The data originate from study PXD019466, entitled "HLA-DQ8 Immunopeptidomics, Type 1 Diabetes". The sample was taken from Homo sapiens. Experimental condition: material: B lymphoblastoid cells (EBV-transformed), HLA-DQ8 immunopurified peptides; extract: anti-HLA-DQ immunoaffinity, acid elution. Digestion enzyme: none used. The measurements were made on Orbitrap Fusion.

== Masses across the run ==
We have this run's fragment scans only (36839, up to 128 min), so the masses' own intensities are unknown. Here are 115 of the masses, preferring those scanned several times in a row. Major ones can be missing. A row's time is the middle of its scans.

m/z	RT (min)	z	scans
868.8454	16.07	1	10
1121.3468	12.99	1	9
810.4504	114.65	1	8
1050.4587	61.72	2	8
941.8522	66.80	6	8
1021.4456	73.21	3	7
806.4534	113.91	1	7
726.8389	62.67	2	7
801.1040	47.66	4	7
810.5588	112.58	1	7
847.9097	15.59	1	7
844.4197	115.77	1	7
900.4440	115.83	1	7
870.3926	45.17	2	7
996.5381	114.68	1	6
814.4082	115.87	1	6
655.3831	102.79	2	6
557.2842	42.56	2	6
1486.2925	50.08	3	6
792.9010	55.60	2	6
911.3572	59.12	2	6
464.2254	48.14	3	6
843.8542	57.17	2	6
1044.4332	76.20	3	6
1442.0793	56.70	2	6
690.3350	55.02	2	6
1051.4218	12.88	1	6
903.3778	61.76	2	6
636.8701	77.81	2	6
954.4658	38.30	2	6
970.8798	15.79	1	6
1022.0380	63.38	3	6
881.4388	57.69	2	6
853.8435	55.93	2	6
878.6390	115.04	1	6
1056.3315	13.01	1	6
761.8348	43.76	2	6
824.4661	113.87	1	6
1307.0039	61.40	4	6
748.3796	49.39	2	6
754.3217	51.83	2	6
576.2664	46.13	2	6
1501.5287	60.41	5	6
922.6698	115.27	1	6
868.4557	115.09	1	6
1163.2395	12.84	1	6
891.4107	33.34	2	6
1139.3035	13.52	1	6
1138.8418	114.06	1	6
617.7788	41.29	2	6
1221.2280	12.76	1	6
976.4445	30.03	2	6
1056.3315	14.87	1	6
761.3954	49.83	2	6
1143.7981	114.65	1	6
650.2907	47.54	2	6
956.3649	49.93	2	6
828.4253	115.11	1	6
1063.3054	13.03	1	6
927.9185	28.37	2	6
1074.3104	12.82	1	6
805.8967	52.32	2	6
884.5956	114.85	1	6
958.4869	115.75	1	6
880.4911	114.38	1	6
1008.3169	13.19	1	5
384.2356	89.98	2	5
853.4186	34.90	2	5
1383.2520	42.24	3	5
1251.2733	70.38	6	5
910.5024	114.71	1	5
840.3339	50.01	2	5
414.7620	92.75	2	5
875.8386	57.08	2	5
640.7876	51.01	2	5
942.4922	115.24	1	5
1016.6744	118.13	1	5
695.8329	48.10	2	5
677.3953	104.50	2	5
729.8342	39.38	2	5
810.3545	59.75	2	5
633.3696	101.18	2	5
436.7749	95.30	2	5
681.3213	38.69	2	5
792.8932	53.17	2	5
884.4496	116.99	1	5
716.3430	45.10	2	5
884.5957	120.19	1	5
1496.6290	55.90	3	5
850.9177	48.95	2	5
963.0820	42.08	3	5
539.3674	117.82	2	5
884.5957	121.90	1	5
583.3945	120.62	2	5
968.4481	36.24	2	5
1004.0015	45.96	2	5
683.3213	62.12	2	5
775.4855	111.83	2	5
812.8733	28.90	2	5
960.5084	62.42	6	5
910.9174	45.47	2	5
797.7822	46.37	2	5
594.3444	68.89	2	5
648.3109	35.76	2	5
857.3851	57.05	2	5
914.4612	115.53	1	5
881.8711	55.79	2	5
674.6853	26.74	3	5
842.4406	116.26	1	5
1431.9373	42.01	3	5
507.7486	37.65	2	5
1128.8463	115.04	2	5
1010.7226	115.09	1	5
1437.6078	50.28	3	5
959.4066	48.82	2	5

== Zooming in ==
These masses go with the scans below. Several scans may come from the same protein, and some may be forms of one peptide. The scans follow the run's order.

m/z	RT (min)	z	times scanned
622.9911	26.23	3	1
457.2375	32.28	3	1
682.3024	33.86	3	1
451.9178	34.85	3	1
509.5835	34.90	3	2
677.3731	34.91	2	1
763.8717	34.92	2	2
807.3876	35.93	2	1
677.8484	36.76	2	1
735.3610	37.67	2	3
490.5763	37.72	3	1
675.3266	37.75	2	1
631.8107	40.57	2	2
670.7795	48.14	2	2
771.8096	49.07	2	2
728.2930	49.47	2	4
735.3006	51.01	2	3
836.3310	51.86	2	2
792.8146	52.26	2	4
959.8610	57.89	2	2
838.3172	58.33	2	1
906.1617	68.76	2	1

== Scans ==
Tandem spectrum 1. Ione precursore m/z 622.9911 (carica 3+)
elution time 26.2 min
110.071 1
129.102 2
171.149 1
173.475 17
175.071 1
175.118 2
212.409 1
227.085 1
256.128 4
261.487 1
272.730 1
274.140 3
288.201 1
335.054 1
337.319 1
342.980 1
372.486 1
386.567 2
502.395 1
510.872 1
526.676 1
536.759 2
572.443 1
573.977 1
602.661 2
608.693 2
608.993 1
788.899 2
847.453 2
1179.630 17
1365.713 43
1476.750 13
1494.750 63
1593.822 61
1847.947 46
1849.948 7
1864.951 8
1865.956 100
Interpretation: SSVVEWTQAPKERGHR - probable
Source protein: TBC1 domain family member 15 (TBC1D15, Q8TC07)
Peak labels:
110.071: imm H
175.071: b2
175.118: y1
256.128: b3-H2O
274.140: b3
788.899: y13-NH3(2+)
1179.630: y10
1365.713: y11
1476.750: y12-H2O
1494.750: y12
1593.822: y13

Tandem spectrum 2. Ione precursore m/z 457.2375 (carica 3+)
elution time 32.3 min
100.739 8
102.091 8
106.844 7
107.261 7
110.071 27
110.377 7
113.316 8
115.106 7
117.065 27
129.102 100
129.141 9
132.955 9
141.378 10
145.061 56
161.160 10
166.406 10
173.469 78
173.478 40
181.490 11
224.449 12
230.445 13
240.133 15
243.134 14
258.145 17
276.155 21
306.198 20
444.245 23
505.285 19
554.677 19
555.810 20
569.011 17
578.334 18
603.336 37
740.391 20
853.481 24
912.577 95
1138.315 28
Interpretation: SGDTGVIHVVEKE - secure
Source protein: Nicastrin (NCSTN, Q92542)
Peak labels:
110.071: imm H
117.065: a2
145.061: b2
258.145: y2-H2O
276.155: y2
505.285: y9(2+)
555.810: y10(2+)
603.336: y5
740.391: y6
853.481: y7

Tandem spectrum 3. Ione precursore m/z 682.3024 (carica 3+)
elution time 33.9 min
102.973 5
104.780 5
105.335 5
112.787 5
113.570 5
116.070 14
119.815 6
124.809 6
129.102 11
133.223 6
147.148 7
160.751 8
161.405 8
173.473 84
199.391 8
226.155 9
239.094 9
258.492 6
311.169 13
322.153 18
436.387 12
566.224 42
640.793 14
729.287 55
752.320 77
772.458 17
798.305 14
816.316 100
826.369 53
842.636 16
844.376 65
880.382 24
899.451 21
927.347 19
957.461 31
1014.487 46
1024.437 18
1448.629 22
Interpretation: DPSREATSLGSQSYEDM(ox)R - probable
Source protein: B-lymphocyte antigen CD19 (CD19, P15391)
Peak labels:
322.153: y2
566.224: y4
729.287: y5
752.320: y6-CH4SO
798.305: y6-H2O
816.316: y6
826.369: b8-H2O
844.376: b8
880.382: y7-CH4SO
927.347: y7-NH3
957.461: b9
1014.487: b10
1024.437: y9-CH4SO

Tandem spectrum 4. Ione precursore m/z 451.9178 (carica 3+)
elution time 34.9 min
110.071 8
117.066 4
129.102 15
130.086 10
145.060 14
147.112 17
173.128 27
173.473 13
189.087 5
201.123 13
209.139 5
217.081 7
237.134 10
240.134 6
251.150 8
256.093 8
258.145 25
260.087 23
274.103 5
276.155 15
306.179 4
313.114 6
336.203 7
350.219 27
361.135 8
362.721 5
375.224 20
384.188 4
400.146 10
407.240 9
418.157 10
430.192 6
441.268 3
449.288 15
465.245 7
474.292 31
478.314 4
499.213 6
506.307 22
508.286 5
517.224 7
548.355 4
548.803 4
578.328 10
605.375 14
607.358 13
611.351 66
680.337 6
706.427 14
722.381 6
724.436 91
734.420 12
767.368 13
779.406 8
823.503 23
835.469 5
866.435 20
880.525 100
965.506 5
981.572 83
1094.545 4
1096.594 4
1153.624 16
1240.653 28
Interpretation: ISGDTGVIHVVEK - secure
Source protein: Nicastrin (NCSTN, Q92542)
Peak labels:
110.071: imm H
117.066: int(SG-CO)
129.102: y1-H2O
130.086: y1-NH3
145.060: int(SG)
147.112: y1
173.128: a2
189.087: int(DT-CO)
201.123: b2
209.139: int(HV-CO)
217.081: int(DT)
237.134: int(HV)
240.134: b3-H2O
251.150: int(IH)
256.093: int(GDT-H2O)
258.145: b3
260.087: int(SGD)
274.103: int(GDT)
276.155: y2
306.179: y5(2+)
336.203: int(HVV)
350.219: int(VIH)
361.135: int(SGDT)
362.721: y6(2+)
375.224: y3
407.240: int(GVIH)
449.288: int(VIHV)
465.245: int(HVVE)
474.292: y4
548.803: y10(2+)
611.351: y5
706.427: y6-H2O
724.436: y6
823.503: y7
880.525: y8
981.572: y9
1096.594: y10
1153.624: y11
1240.653: y12

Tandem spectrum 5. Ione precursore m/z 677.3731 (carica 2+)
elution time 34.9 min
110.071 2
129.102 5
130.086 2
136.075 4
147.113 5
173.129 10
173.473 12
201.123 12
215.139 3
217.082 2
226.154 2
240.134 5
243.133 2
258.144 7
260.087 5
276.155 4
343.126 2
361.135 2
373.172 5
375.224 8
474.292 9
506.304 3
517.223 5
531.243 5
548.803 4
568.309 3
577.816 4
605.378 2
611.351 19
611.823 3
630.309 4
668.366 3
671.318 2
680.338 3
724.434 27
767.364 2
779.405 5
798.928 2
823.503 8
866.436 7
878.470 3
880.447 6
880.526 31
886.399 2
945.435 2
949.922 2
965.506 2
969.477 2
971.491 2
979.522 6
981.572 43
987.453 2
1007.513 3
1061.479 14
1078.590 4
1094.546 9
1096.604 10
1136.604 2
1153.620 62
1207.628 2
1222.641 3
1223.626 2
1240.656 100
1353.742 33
Same neutral mass as scan 4, at another charge and at about the same time. Shared peaks include scan 4's y6, y7, y8, y9, y10, y10(2+), y11 and y12.
Interpretation: ISGDTGVIHVVEK - secure
Source protein: Nicastrin (NCSTN, Q92542)
Peak labels:
110.071: imm H
129.102: y1-H2O
130.086: y1-NH3
147.113: y1
173.129: a2
201.123: b2
217.082: int(DT)
240.134: b3-H2O
258.144: b3
260.087: int(SGD)
276.155: y2
361.135: int(SGDT)
373.172: b4
375.224: y3
474.292: y4
531.243: b6
548.803: y10(2+)
568.309: y11-H2O(2+)
611.351: y5
611.823: y12-H2O(2+)
630.309: b7
668.366: precursor-H2O(2+)
724.434: y6
823.503: y7
880.447: b9
880.526: y8
979.522: b10
981.572: y9
1078.590: b11
1096.604: y10
1153.620: y11
1207.628: b12
1222.641: y12-H2O
1223.626: y12-NH3
1240.656: y12
1353.742: precursor

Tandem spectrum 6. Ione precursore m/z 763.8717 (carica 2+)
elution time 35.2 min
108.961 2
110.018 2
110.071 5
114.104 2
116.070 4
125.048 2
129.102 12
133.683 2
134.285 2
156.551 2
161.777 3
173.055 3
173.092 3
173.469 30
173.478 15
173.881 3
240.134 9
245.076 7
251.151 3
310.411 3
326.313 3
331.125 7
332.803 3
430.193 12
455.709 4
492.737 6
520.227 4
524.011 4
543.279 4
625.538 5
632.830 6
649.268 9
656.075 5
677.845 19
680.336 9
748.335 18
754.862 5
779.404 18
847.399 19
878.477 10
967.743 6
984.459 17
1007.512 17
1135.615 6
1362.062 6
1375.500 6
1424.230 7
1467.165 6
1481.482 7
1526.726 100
Interpretation: GDTGVIHVVEKEED - secure
Source protein: Nicastrin (NCSTN, Q92542)
Peak labels:
110.071: imm H
173.055: b2
245.076: y2-H2O
251.151: int(IH)
331.125: b4
430.193: b5
492.737: y8(2+)
520.227: y4
543.279: b6
632.830: b12(2+)
649.268: y5
677.845: y12(2+)
680.336: b7
748.335: y6
754.862: precursor-H2O(2+)
779.404: b8
847.399: y7
878.477: b9
984.459: y8
1007.512: b10
1135.615: b11
1526.726: precursor

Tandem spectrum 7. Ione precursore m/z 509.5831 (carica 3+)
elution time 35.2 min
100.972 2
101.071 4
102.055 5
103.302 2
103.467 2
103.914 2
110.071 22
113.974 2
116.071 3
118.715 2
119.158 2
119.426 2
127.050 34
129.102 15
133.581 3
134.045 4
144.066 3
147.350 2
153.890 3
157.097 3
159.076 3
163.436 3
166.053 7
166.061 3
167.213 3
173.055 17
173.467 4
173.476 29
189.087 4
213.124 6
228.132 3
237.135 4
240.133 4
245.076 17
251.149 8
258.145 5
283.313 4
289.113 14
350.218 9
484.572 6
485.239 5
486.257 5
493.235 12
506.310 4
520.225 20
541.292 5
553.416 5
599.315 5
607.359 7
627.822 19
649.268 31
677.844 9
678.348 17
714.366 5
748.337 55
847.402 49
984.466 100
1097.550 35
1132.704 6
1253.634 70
The same neutral mass as scan 6, at another charge and at about the same time. Recurring here: that scan's b2, y4, y5, y6, y7, y8 and y12(2+).
Interpretation: GDTGVIHVVEKEED - secure
Source protein: Nicastrin (NCSTN, Q92542)
Peak labels:
102.055: imm E
110.071: imm H
129.102: int(GV-CO)
134.045: y1
157.097: int(GV)
159.076: int(TG)
173.055: b2
237.135: int(HV)
240.133: int(EK-H2O)
245.076: y2-H2O
251.149: int(IH)
258.145: int(EK)
350.218: int(VIH)
486.257: int(VEKE)
520.225: y4
649.268: y5
677.844: y12(2+)
748.337: y6
847.402: y7
984.466: y8
1097.550: y9
1253.634: y11

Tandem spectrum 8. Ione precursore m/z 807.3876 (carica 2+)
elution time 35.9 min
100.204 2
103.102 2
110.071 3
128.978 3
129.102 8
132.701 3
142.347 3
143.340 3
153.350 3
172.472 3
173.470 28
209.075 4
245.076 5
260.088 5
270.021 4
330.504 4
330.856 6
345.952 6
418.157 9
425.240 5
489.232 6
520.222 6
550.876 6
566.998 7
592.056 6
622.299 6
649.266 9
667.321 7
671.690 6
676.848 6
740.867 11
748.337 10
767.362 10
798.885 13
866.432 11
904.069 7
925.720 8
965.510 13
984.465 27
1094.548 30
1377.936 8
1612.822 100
Against scan 6, the neutral mass is about 87.03 Da heavier. Recurring here: that scan's y4, y5, y6 and y8. Shifted by that mass: that scan's b2 to 260.088 (b3 here), b4 to 418.157 (b5 here), b7 to 767.362 (b8 here), b8 to 866.432 (b9 here), b9 to 965.510 (b10 here).
Interpretation: SGDTGVIHVVEKEED - secure
Source protein: Nicastrin (NCSTN, Q92542)
Peak labels:
110.071: imm H
245.076: y2-H2O
260.088: b3
418.157: b5
520.222: y4
649.266: y5
740.867: b14(2+)
748.337: y6
767.362: b8
866.432: b9
965.510: b10
984.465: y8
1094.548: b11

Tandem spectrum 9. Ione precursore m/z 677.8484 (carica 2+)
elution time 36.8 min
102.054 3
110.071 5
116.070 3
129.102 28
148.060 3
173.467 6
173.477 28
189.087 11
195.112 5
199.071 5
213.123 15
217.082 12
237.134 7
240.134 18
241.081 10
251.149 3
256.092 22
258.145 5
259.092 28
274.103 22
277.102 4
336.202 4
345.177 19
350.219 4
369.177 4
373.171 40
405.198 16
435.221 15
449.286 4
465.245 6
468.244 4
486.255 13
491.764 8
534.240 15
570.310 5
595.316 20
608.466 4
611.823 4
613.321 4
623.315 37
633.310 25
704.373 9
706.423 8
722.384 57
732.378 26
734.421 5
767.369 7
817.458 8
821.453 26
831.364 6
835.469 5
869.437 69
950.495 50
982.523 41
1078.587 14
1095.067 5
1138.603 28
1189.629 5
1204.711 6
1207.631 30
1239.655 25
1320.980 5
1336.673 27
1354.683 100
Interpretation: DTGVIHVVEKEE - secure
Source protein: Nicastrin (NCSTN, Q92542)
Peak labels:
102.054: imm E
110.071: imm H
148.060: y1
189.087: a2
199.071: b2-H2O
217.082: b2
237.134: int(HV)
240.134: int(EK-H2O)
251.149: int(IH)
256.092: b3-H2O
258.145: int(EK)
259.092: y2-H2O
274.103: b3
277.102: y2
336.202: int(HVV)
345.177: a4
350.219: int(VIH)
373.171: b4
405.198: y3
435.221: y7(2+)
449.286: int(VIHV)
465.245: int(HVVE)
468.244: b5-H2O
486.255: b5
491.764: y8(2+)
534.240: y4
595.316: b11-H2O(2+)
611.823: y11-NH3(2+)
623.315: b6
633.310: y5
704.373: b7-H2O
722.384: b7
732.378: y6
821.453: b8
869.437: y7
950.495: b9
982.523: y8
1078.587: b10
1138.603: y10
1189.629: b11-H2O
1207.631: b11
1239.655: y11
1354.683: precursor

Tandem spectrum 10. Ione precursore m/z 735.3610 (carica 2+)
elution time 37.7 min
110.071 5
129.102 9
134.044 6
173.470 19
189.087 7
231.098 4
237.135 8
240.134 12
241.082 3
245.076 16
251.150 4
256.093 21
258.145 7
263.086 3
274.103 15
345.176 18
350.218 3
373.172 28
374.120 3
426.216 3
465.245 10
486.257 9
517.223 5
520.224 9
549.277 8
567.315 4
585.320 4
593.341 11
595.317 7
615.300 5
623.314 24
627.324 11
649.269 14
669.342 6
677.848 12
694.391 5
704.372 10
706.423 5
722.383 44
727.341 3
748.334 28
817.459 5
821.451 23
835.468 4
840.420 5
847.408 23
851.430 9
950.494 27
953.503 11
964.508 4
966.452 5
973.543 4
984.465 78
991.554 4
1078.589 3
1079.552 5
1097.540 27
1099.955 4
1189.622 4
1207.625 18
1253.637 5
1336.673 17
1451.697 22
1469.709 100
Compared with scan 7, this peptide measures about 57.02 Da lighter. Shared peaks include scan 7's y4, y5, y6, y7, y8, y9, y11 and y12(2+).
Interpretation: DTGVIHVVEKEED - secure
Source protein: Nicastrin (NCSTN, Q92542)
Peak labels:
110.071: imm H
134.044: y1
189.087: a2
237.135: int(HV)
240.134: int(EK-H2O)
245.076: y2-H2O
251.150: int(IH)
256.093: b3-H2O
258.145: int(EK)
263.086: y2
274.103: b3
345.176: a4
350.218: int(VIH)
373.172: b4
374.120: y3-H2O
465.245: int(HVVE)
486.257: b5
520.224: y4
549.277: y9(2+)
595.317: b11-H2O(2+)
623.314: b6
627.324: y11(2+)
649.269: y5
677.848: y12(2+)
694.391: a7
704.372: b7-H2O
722.383: b7
748.334: y6
821.451: b8
847.408: y7
950.494: b9
966.452: y8-H2O
984.465: y8
1078.589: b10
1097.540: y9
1189.622: b11-H2O
1207.625: b11
1253.637: y11
1336.673: b12
1469.709: precursor

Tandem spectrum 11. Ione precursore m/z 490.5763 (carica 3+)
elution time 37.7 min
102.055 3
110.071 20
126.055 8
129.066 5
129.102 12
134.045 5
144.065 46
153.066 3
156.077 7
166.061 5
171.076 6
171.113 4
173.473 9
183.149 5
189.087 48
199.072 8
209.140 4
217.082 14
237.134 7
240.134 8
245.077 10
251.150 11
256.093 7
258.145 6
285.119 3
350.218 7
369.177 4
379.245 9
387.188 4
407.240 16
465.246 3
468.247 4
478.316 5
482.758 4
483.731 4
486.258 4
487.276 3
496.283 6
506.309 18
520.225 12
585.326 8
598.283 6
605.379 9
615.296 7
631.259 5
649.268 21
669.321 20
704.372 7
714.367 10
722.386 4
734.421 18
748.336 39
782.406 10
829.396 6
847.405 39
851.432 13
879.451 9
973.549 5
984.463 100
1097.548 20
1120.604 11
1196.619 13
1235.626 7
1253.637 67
The same neutral mass as scan 10, in a different charge state and at about the same time. Recurring here: scan 10's y1, y4, y5, y6, y7, y8, y9 and y11.
Interpretation: DTGVIHVVEKEED - secure
Source protein: Nicastrin (NCSTN, Q92542)
Peak labels:
102.055: imm E
110.071: imm H
134.045: y1
189.087: a2
199.072: b2-H2O
209.140: int(HV-CO)
217.082: b2
237.134: int(HV)
240.134: int(EK-H2O)
245.077: y2-H2O
251.150: int(IH)
256.093: b3-H2O
258.145: int(EK)
350.218: int(VIH)
369.177: int(EKE-H2O)
387.188: int(EKE)
407.240: int(GVIH)
465.246: int(HVVE)
468.247: b5-H2O
483.731: y8-H2O(2+)
486.258: b5
520.225: y4
631.259: y5-H2O
649.268: y5
704.372: b7-H2O
722.386: b7
748.336: y6
829.396: y7-H2O
847.405: y7
984.463: y8
1097.548: y9
1196.619: y10
1235.626: y11-H2O
1253.637: y11

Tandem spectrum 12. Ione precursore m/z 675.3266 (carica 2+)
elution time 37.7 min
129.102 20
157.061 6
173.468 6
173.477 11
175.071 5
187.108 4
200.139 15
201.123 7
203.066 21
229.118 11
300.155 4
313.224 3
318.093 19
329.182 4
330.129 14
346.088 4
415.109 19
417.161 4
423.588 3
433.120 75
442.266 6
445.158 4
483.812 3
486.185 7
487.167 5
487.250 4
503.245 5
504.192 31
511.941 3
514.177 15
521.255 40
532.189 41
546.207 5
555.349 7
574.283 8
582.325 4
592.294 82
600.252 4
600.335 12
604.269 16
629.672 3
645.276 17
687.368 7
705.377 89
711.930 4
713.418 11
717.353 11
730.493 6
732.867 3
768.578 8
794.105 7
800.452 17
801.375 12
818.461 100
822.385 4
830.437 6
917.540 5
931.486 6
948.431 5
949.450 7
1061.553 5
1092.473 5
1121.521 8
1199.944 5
Interpretation: SDDDVIIAKEGTS - secure
Source protein: Microfibril-associated glycoprotein 3 (MFAP3, P55082)
Peak labels:
175.071: a2
200.139: int(AK)
203.066: b2
313.224: int(IAK)
318.093: b3
329.182: int(AKE)
330.129: int(DDV)
346.088: int(DDD)
415.109: b4-H2O
433.120: b4
442.266: int(IAKE)
445.158: int(DDDV)
503.245: y5-H2O
504.192: a5
514.177: b5-H2O
521.255: y5
532.189: b5
574.283: y6-H2O
592.294: y6
645.276: b6
687.368: y7-H2O
705.377: y7
800.452: y8-H2O
818.461: y8

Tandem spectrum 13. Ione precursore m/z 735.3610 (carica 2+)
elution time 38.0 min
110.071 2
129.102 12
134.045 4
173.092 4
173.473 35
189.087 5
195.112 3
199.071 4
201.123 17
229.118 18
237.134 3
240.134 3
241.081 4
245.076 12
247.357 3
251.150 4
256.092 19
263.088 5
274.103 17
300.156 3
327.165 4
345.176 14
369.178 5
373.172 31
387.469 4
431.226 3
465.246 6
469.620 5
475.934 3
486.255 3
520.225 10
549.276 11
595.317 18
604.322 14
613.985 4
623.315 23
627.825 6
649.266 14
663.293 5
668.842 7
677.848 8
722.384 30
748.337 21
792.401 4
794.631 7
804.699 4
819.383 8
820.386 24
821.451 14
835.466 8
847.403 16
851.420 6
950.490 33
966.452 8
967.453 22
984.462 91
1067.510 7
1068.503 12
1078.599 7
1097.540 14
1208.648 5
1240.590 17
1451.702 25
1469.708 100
The same precursor as scan 10 and at about the same time. The peaks in common include that scan's y4, y5, y6, y7, y8, y9, y9(2+) and y12(2+).
Interpretation: DTGVIHVVEKEED - secure
Source protein: Nicastrin (NCSTN, Q92542)
Peak labels:
110.071: imm H
134.045: y1
189.087: a2
199.071: b2-H2O
201.123: int(VE-CO)
229.118: int(VE)
237.134: int(HV)
245.076: y2-H2O
251.150: int(IH)
256.092: b3-H2O
263.088: y2
274.103: b3
345.176: a4
373.172: b4
465.246: int(HVVE)
486.255: b5
520.225: y4
549.276: y9(2+)
595.317: b11-H2O(2+)
604.322: b11(2+)
623.315: b6
649.266: y5
668.842: b12(2+)
677.848: y12(2+)
722.384: b7
748.337: y6
821.451: b8
847.403: y7
950.490: b9
966.452: y8-H2O
984.462: y8
1078.599: b10
1097.540: y9
1469.708: precursor

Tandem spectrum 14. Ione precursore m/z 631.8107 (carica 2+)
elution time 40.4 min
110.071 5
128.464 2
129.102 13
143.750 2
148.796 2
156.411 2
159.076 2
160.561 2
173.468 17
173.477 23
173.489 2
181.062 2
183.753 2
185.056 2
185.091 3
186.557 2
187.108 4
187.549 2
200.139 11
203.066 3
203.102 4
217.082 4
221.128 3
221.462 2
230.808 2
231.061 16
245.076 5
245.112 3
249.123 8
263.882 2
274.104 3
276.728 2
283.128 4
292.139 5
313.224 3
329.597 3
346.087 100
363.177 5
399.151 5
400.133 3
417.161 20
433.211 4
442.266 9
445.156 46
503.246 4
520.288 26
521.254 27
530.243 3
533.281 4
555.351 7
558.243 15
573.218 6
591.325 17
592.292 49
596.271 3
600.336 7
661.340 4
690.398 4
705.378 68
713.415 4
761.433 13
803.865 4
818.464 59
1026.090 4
Relative to scan 12, this peptide measures about 87.03 Da lighter. Recurring here: that scan's y5, y6, y7 and y8. Shifted by that mass: scan 12's b3 to 231.061 (b2 here), b4 to 346.087 (b3 here), b5 to 445.156 (b4 here), b6 to 558.243 (b5 here).
Interpretation: DDDVIIAKEGTS - secure
Source protein: Microfibril-associated glycoprotein 3 (MFAP3, P55082)
Peak labels:
159.076: int(GT)
200.139: int(AK)
203.066: a2
231.061: b2
313.224: int(IAK)
346.087: b3
417.161: a4
442.266: int(IAKE)
445.156: b4
503.246: y5-H2O
521.254: y5
530.243: a5
558.243: b5
592.292: y6
705.378: y7
818.464: y8

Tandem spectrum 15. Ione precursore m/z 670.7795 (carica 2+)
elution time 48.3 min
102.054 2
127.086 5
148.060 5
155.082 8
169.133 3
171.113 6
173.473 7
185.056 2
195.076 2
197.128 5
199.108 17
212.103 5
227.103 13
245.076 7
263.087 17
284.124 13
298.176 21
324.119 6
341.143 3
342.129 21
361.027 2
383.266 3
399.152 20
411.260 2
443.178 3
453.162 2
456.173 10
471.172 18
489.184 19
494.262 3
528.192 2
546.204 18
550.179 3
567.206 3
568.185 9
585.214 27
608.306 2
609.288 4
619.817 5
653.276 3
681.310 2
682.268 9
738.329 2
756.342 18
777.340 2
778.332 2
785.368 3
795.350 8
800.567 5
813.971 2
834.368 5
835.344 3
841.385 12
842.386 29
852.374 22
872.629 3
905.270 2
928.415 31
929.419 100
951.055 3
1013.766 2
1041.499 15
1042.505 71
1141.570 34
Interpretation: NPEDEPLGPEDE - secure
Source protein: B-lymphocyte antigen CD19 (CD19, P15391)
Peak labels:
102.054: imm E
148.060: y1
195.076: b2-NH3
212.103: b2
245.076: y2-H2O
263.087: y2
284.124: int(GPE)
324.119: b3-NH3
341.143: b3
342.129: int(PED)
399.152: int(GPED)
456.173: b4
471.172: y4-H2O
489.184: y4
494.262: int(PLGPE)
528.192: y5-H2O
546.204: y5
567.206: b5-H2O
568.185: b5-NH3
585.214: b5
609.288: int(PLGPED)
681.310: int(PEDEPL)
682.268: b6
738.329: y7-H2O
756.342: y7
777.340: b7-H2O
778.332: b7-NH3
795.350: b7
834.368: b8-H2O
835.344: b8-NH3
852.374: b8

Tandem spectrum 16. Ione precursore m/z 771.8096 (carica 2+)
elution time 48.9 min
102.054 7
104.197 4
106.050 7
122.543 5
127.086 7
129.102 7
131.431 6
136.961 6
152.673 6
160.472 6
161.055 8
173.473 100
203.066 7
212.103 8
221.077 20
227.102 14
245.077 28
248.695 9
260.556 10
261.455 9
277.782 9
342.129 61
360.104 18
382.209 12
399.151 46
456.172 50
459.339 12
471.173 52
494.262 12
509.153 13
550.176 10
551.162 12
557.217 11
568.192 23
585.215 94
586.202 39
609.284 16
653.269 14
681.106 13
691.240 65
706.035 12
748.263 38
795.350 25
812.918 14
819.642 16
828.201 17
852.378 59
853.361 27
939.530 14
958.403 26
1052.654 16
Relative to scan 15, this peptide measures about 202.06 Da heavier. Recurring here: scan 15's b2, b4, b5, b7 and b8. Moved by the same mass: that scan's y4 to 691.240 (y6 here), y5 to 748.263 (y7 here), y7 to 958.403 (y9 here).
Interpretation: NPEDEPLGPEDEDS - secure
Source protein: B-lymphocyte antigen CD19 (CD19, P15391)
Peak labels:
102.054: imm E
106.050: y1
203.066: y2-H2O
212.103: b2
221.077: y2
342.129: int(PED)
360.104: int(DED)
399.151: int(GPED)
456.172: b4
471.173: int(PEDE)
494.262: int(PLGPE)
557.217: a5
568.192: b5-NH3
585.215: b5
586.202: int(PEDED)
609.284: int(PLGPED)
691.240: y6
748.263: y7
795.350: b7
852.378: b8
958.403: y9

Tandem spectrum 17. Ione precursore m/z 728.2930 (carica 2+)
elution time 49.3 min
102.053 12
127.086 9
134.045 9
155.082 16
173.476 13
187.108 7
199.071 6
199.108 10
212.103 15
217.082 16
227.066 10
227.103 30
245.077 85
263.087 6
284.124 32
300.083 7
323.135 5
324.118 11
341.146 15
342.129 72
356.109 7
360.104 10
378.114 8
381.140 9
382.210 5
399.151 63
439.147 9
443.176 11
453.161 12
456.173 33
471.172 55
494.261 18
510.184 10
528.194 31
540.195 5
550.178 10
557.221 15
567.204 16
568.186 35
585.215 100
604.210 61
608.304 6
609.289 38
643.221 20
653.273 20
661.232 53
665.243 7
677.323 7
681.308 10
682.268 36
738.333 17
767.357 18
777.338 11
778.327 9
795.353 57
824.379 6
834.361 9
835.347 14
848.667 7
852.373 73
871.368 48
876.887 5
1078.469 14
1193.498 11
Compared with scan 16, this peptide measures about 87.03 Da lighter. Shared peaks include that scan's b2, b4, b5, b7 and b8. Shifted by that mass: scan 16's y2 to 134.045 (y1 here), y6 to 604.210 (y5 here), y7 to 661.232 (y6 here), y9 to 871.368 (y8 here).
Interpretation: NPEDEPLGPEDED - secure
Source protein: B-lymphocyte antigen CD19 (CD19, P15391)
Peak labels:
127.086: int(GP-CO)
134.045: y1
155.082: int(GP)
199.108: int(PE-CO)
212.103: b2
227.103: int(PE)
245.077: y2-H2O
263.087: y2
284.124: int(GPE)
323.135: b3-H2O
324.118: b3-NH3
341.146: b3
342.129: int(PED)
360.104: y3-H2O
378.114: y3
399.151: int(GPED)
439.147: b4-NH3
456.173: b4
471.172: int(PEDE)
494.261: int(PLGPE)
557.221: a5
567.204: b5-H2O
568.186: b5-NH3
585.215: b5
604.210: y5
609.289: int(PLGPED)
643.221: y6-H2O
661.232: y6
665.243: b6-NH3
681.308: int(PEDEPL)
682.268: b6
767.357: a7
777.338: b7-H2O
778.327: b7-NH3
795.353: b7
824.379: a8
834.361: b8-H2O
835.347: b8-NH3
852.373: b8
871.368: y8
1078.469: b10
1193.498: b11

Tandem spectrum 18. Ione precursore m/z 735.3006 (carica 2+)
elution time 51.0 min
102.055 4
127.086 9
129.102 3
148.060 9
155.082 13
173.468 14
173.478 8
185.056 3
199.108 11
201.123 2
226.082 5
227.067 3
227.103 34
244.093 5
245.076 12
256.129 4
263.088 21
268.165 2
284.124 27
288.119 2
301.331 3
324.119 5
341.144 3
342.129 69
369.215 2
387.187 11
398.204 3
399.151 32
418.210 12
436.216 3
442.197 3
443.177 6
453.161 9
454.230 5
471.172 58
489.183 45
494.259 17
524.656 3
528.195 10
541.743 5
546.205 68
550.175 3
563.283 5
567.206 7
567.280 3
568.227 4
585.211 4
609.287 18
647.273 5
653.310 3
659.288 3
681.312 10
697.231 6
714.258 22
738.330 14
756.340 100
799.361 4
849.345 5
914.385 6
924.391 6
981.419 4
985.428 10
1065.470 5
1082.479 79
Against scan 15, the neutral mass is about 129.04 Da heavier. Recurring here: that scan's y1, y2, y4, y5 and y7. Moved by the same mass: that scan's b2 to 341.144 (b3 here), b4 to 585.211 (b5 here), b5 to 714.258 (b6 here), b7 to 924.391 (b8 here), b8 to 981.419 (b9 here).
Interpretation: ENPEDEPLGPEDE - secure
Source protein: B-lymphocyte antigen CD19 (CD19, P15391)
Peak labels:
102.055: a1
127.086: int(GP-CO)
148.060: y1
155.082: int(GP)
199.108: int(PE-CO)
226.082: b2-H2O
227.067: b2-NH3
227.103: int(PE)
244.093: b2
245.076: y2-H2O
263.088: y2
268.165: int(PLG)
284.124: int(GPE)
324.119: b3-NH3
341.144: b3
342.129: int(PED)
399.151: int(GPED)
453.161: b4-NH3
471.172: y4-H2O
489.183: y4
494.259: int(PLGPE)
528.195: y5-H2O
546.205: y5
567.206: b5-H2O
568.227: int(PEDEP)
585.211: b5
609.287: int(PLGPED)
659.288: y6
681.312: int(PEDEPL)
697.231: b6-NH3
714.258: b6
738.330: y7-H2O
756.340: y7
924.391: b8
981.419: b9

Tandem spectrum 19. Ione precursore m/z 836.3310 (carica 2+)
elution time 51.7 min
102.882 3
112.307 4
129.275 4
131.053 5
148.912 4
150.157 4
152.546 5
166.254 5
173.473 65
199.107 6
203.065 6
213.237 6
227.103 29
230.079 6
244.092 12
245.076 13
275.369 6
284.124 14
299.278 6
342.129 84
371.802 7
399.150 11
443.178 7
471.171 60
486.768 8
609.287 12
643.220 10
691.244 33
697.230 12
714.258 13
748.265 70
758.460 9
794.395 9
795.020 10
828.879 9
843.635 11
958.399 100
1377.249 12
Compared with scan 16, the neutral mass is about 129.04 Da heavier. Recurring here: that scan's y6, y7 and y9. Shifted by that mass: scan 16's b5 to 714.258 (b6 here).
Interpretation: ENPEDEPLGPEDEDS - probable
Source protein: B-lymphocyte antigen CD19 (CD19, P15391)
Peak labels:
203.065: y2-H2O
244.092: b2
284.124: int(GPE)
342.129: int(PED)
399.150: int(GPED)
471.171: int(PEDE)
609.287: int(PLGPED)
691.244: y6
697.230: b6-NH3
714.258: b6
748.265: y7
958.399: y9

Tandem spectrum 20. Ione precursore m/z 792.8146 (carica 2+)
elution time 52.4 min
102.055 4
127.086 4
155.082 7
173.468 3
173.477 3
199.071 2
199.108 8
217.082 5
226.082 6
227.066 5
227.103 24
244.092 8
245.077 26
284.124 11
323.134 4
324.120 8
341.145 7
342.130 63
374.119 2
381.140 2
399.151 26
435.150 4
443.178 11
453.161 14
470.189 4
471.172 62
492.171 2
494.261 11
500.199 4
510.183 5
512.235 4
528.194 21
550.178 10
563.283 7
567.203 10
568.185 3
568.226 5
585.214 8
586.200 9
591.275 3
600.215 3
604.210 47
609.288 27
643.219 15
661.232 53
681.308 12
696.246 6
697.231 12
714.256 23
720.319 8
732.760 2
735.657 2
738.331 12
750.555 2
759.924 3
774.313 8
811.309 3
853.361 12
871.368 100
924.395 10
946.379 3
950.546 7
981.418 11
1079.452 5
Against scan 19, the neutral mass is about 87.03 Da lighter. Recurring here: that scan's b2 and b6. Shifted by that mass: scan 19's y6 to 604.210 (y5 here), y7 to 661.232 (y6 here), y9 to 871.368 (y8 here).
Interpretation: ENPEDEPLGPEDED - secure
Source protein: B-lymphocyte antigen CD19 (CD19, P15391)
Peak labels:
102.055: a1
127.086: int(GP-CO)
155.082: int(GP)
199.108: int(PE-CO)
226.082: b2-H2O
227.066: b2-NH3
227.103: int(PE)
244.092: b2
245.077: y2-H2O
284.124: int(GPE)
323.134: b3-H2O
324.120: b3-NH3
341.145: b3
342.130: int(PED)
374.119: int(EDE)
399.151: int(GPED)
453.161: b4-NH3
470.189: b4
471.172: int(PEDE)
494.261: int(PLGPE)
567.203: b5-H2O
568.185: b5-NH3
568.226: int(PEDEP)
585.214: b5
586.200: y5-H2O
604.210: y5
609.288: int(PLGPED)
643.219: y6-H2O
661.232: y6
681.308: int(PEDEPL)
696.246: b6-H2O
697.231: b6-NH3
714.256: b6
774.313: y7
811.309: b7
853.361: y8-H2O
871.368: y8
924.395: b8
981.418: b9

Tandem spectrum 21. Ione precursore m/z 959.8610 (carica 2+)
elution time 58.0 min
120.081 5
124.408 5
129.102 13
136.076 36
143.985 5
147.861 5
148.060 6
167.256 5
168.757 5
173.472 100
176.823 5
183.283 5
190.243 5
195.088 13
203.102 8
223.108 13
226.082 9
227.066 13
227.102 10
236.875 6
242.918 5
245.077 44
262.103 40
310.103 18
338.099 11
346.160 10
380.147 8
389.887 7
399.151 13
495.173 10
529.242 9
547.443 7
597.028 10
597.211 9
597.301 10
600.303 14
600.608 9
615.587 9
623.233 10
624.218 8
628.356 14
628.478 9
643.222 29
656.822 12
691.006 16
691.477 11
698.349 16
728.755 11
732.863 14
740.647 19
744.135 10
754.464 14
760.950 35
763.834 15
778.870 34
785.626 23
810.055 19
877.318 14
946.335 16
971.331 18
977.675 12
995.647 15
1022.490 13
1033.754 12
Interpretation: GPEDEDSFSNAESYENE - probable
Source protein: B-lymphocyte antigen CD19 (CD19, P15391)
Peak labels:
120.081: imm F
136.076: imm Y
148.060: y1
245.077: y2-NH3
262.103: y2
380.147: int(ESY)
399.151: b4
623.233: y5-H2O
624.218: y5-NH3
643.222: b6
877.318: b8
946.335: b9-H2O

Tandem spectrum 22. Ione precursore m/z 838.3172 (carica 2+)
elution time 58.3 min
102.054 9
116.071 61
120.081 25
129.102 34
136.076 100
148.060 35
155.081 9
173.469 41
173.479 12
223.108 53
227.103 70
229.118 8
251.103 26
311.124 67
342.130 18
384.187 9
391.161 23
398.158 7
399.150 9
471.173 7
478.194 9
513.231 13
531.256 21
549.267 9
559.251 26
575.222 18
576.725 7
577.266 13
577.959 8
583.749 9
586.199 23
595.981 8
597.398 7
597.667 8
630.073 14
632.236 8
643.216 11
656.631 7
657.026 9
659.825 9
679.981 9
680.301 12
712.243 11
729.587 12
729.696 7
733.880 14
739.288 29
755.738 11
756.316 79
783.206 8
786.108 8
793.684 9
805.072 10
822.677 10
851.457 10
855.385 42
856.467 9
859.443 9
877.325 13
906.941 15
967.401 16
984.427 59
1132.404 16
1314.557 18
Compared with scan 21, this peptide measures about 243.09 Da lighter. The peaks in common include that scan's b4, b6, b8 and y1.
Interpretation: GPEDEDSFSNAESYE - secure
Source protein: B-lymphocyte antigen CD19 (CD19, P15391)
Peak labels:
102.054: imm E
120.081: imm F
136.076: imm Y
148.060: y1
155.081: b2
311.124: y2
342.130: int(PED)
398.158: y3
399.150: b4
471.173: int(PEDE)
586.199: int(PEDED)
643.216: b6
712.243: b7-H2O
877.325: b8
1132.404: b11-NH3

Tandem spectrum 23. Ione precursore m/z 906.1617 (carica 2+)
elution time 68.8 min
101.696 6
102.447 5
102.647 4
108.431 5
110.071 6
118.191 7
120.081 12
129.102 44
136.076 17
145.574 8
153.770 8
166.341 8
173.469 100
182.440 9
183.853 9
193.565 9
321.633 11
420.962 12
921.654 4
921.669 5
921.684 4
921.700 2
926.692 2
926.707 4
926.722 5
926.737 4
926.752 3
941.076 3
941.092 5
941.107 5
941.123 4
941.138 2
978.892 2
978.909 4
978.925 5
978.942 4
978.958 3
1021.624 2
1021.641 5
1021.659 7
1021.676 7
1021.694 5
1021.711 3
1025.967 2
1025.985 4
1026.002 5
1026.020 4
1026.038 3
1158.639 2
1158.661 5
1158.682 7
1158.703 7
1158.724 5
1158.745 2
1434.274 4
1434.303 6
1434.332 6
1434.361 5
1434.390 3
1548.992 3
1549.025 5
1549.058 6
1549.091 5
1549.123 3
Interpretation: none found

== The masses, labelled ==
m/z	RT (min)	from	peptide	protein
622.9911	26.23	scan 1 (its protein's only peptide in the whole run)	SSVVEWTQAPKERGHR	TBC1D15 (rests on one peptide)
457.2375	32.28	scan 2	SGDTGVIHVVEKE	NCSTN
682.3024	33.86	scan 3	DPSREATSLGSQSYEDM(ox)R	CD19
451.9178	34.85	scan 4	ISGDTGVIHVVEK	NCSTN
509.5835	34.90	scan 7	GDTGVIHVVEKEED	NCSTN
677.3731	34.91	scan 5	ISGDTGVIHVVEK	NCSTN
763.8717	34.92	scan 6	GDTGVIHVVEKEED	NCSTN
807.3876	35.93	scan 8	SGDTGVIHVVEKEED	NCSTN
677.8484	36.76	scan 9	DTGVIHVVEKEE	NCSTN
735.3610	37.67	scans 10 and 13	DTGVIHVVEKEED	NCSTN
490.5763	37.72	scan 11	DTGVIHVVEKEED	NCSTN
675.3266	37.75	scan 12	SDDDVIIAKEGTS	MFAP3
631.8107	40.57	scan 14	DDDVIIAKEGTS	MFAP3
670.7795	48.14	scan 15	NPEDEPLGPEDE	CD19
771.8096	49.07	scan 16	NPEDEPLGPEDEDS	CD19
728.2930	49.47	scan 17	NPEDEPLGPEDED	CD19
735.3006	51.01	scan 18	ENPEDEPLGPEDE	CD19
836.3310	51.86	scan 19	ENPEDEPLGPEDEDS	CD19
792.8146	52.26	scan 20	ENPEDEPLGPEDED	CD19
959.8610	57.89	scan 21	GPEDEDSFSNAESYENE	CD19
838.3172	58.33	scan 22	GPEDEDSFSNAESYE	CD19
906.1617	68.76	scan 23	unknown	-

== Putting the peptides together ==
- Scans 2, 4, 5, 6, 7, 8, 9, 10, 11 and 13: 6 peptides of Nicastrin (NCSTN, Q92542). These scans cover residues 66-81 of its 709 residues.
- Scans 3, 15, 16, 17, 18, 19, 20, 21 and 22: 9 peptides of B-lymphocyte antigen CD19 (CD19, P15391). These scans cover residues 440-464 and 487-504 of its 556 residues.
- Scans 12 and 14: 2 peptides of Microfibril-associated glycoprotein 3 (MFAP3, P55082). These scans cover residues 56-68 of its 362 residues.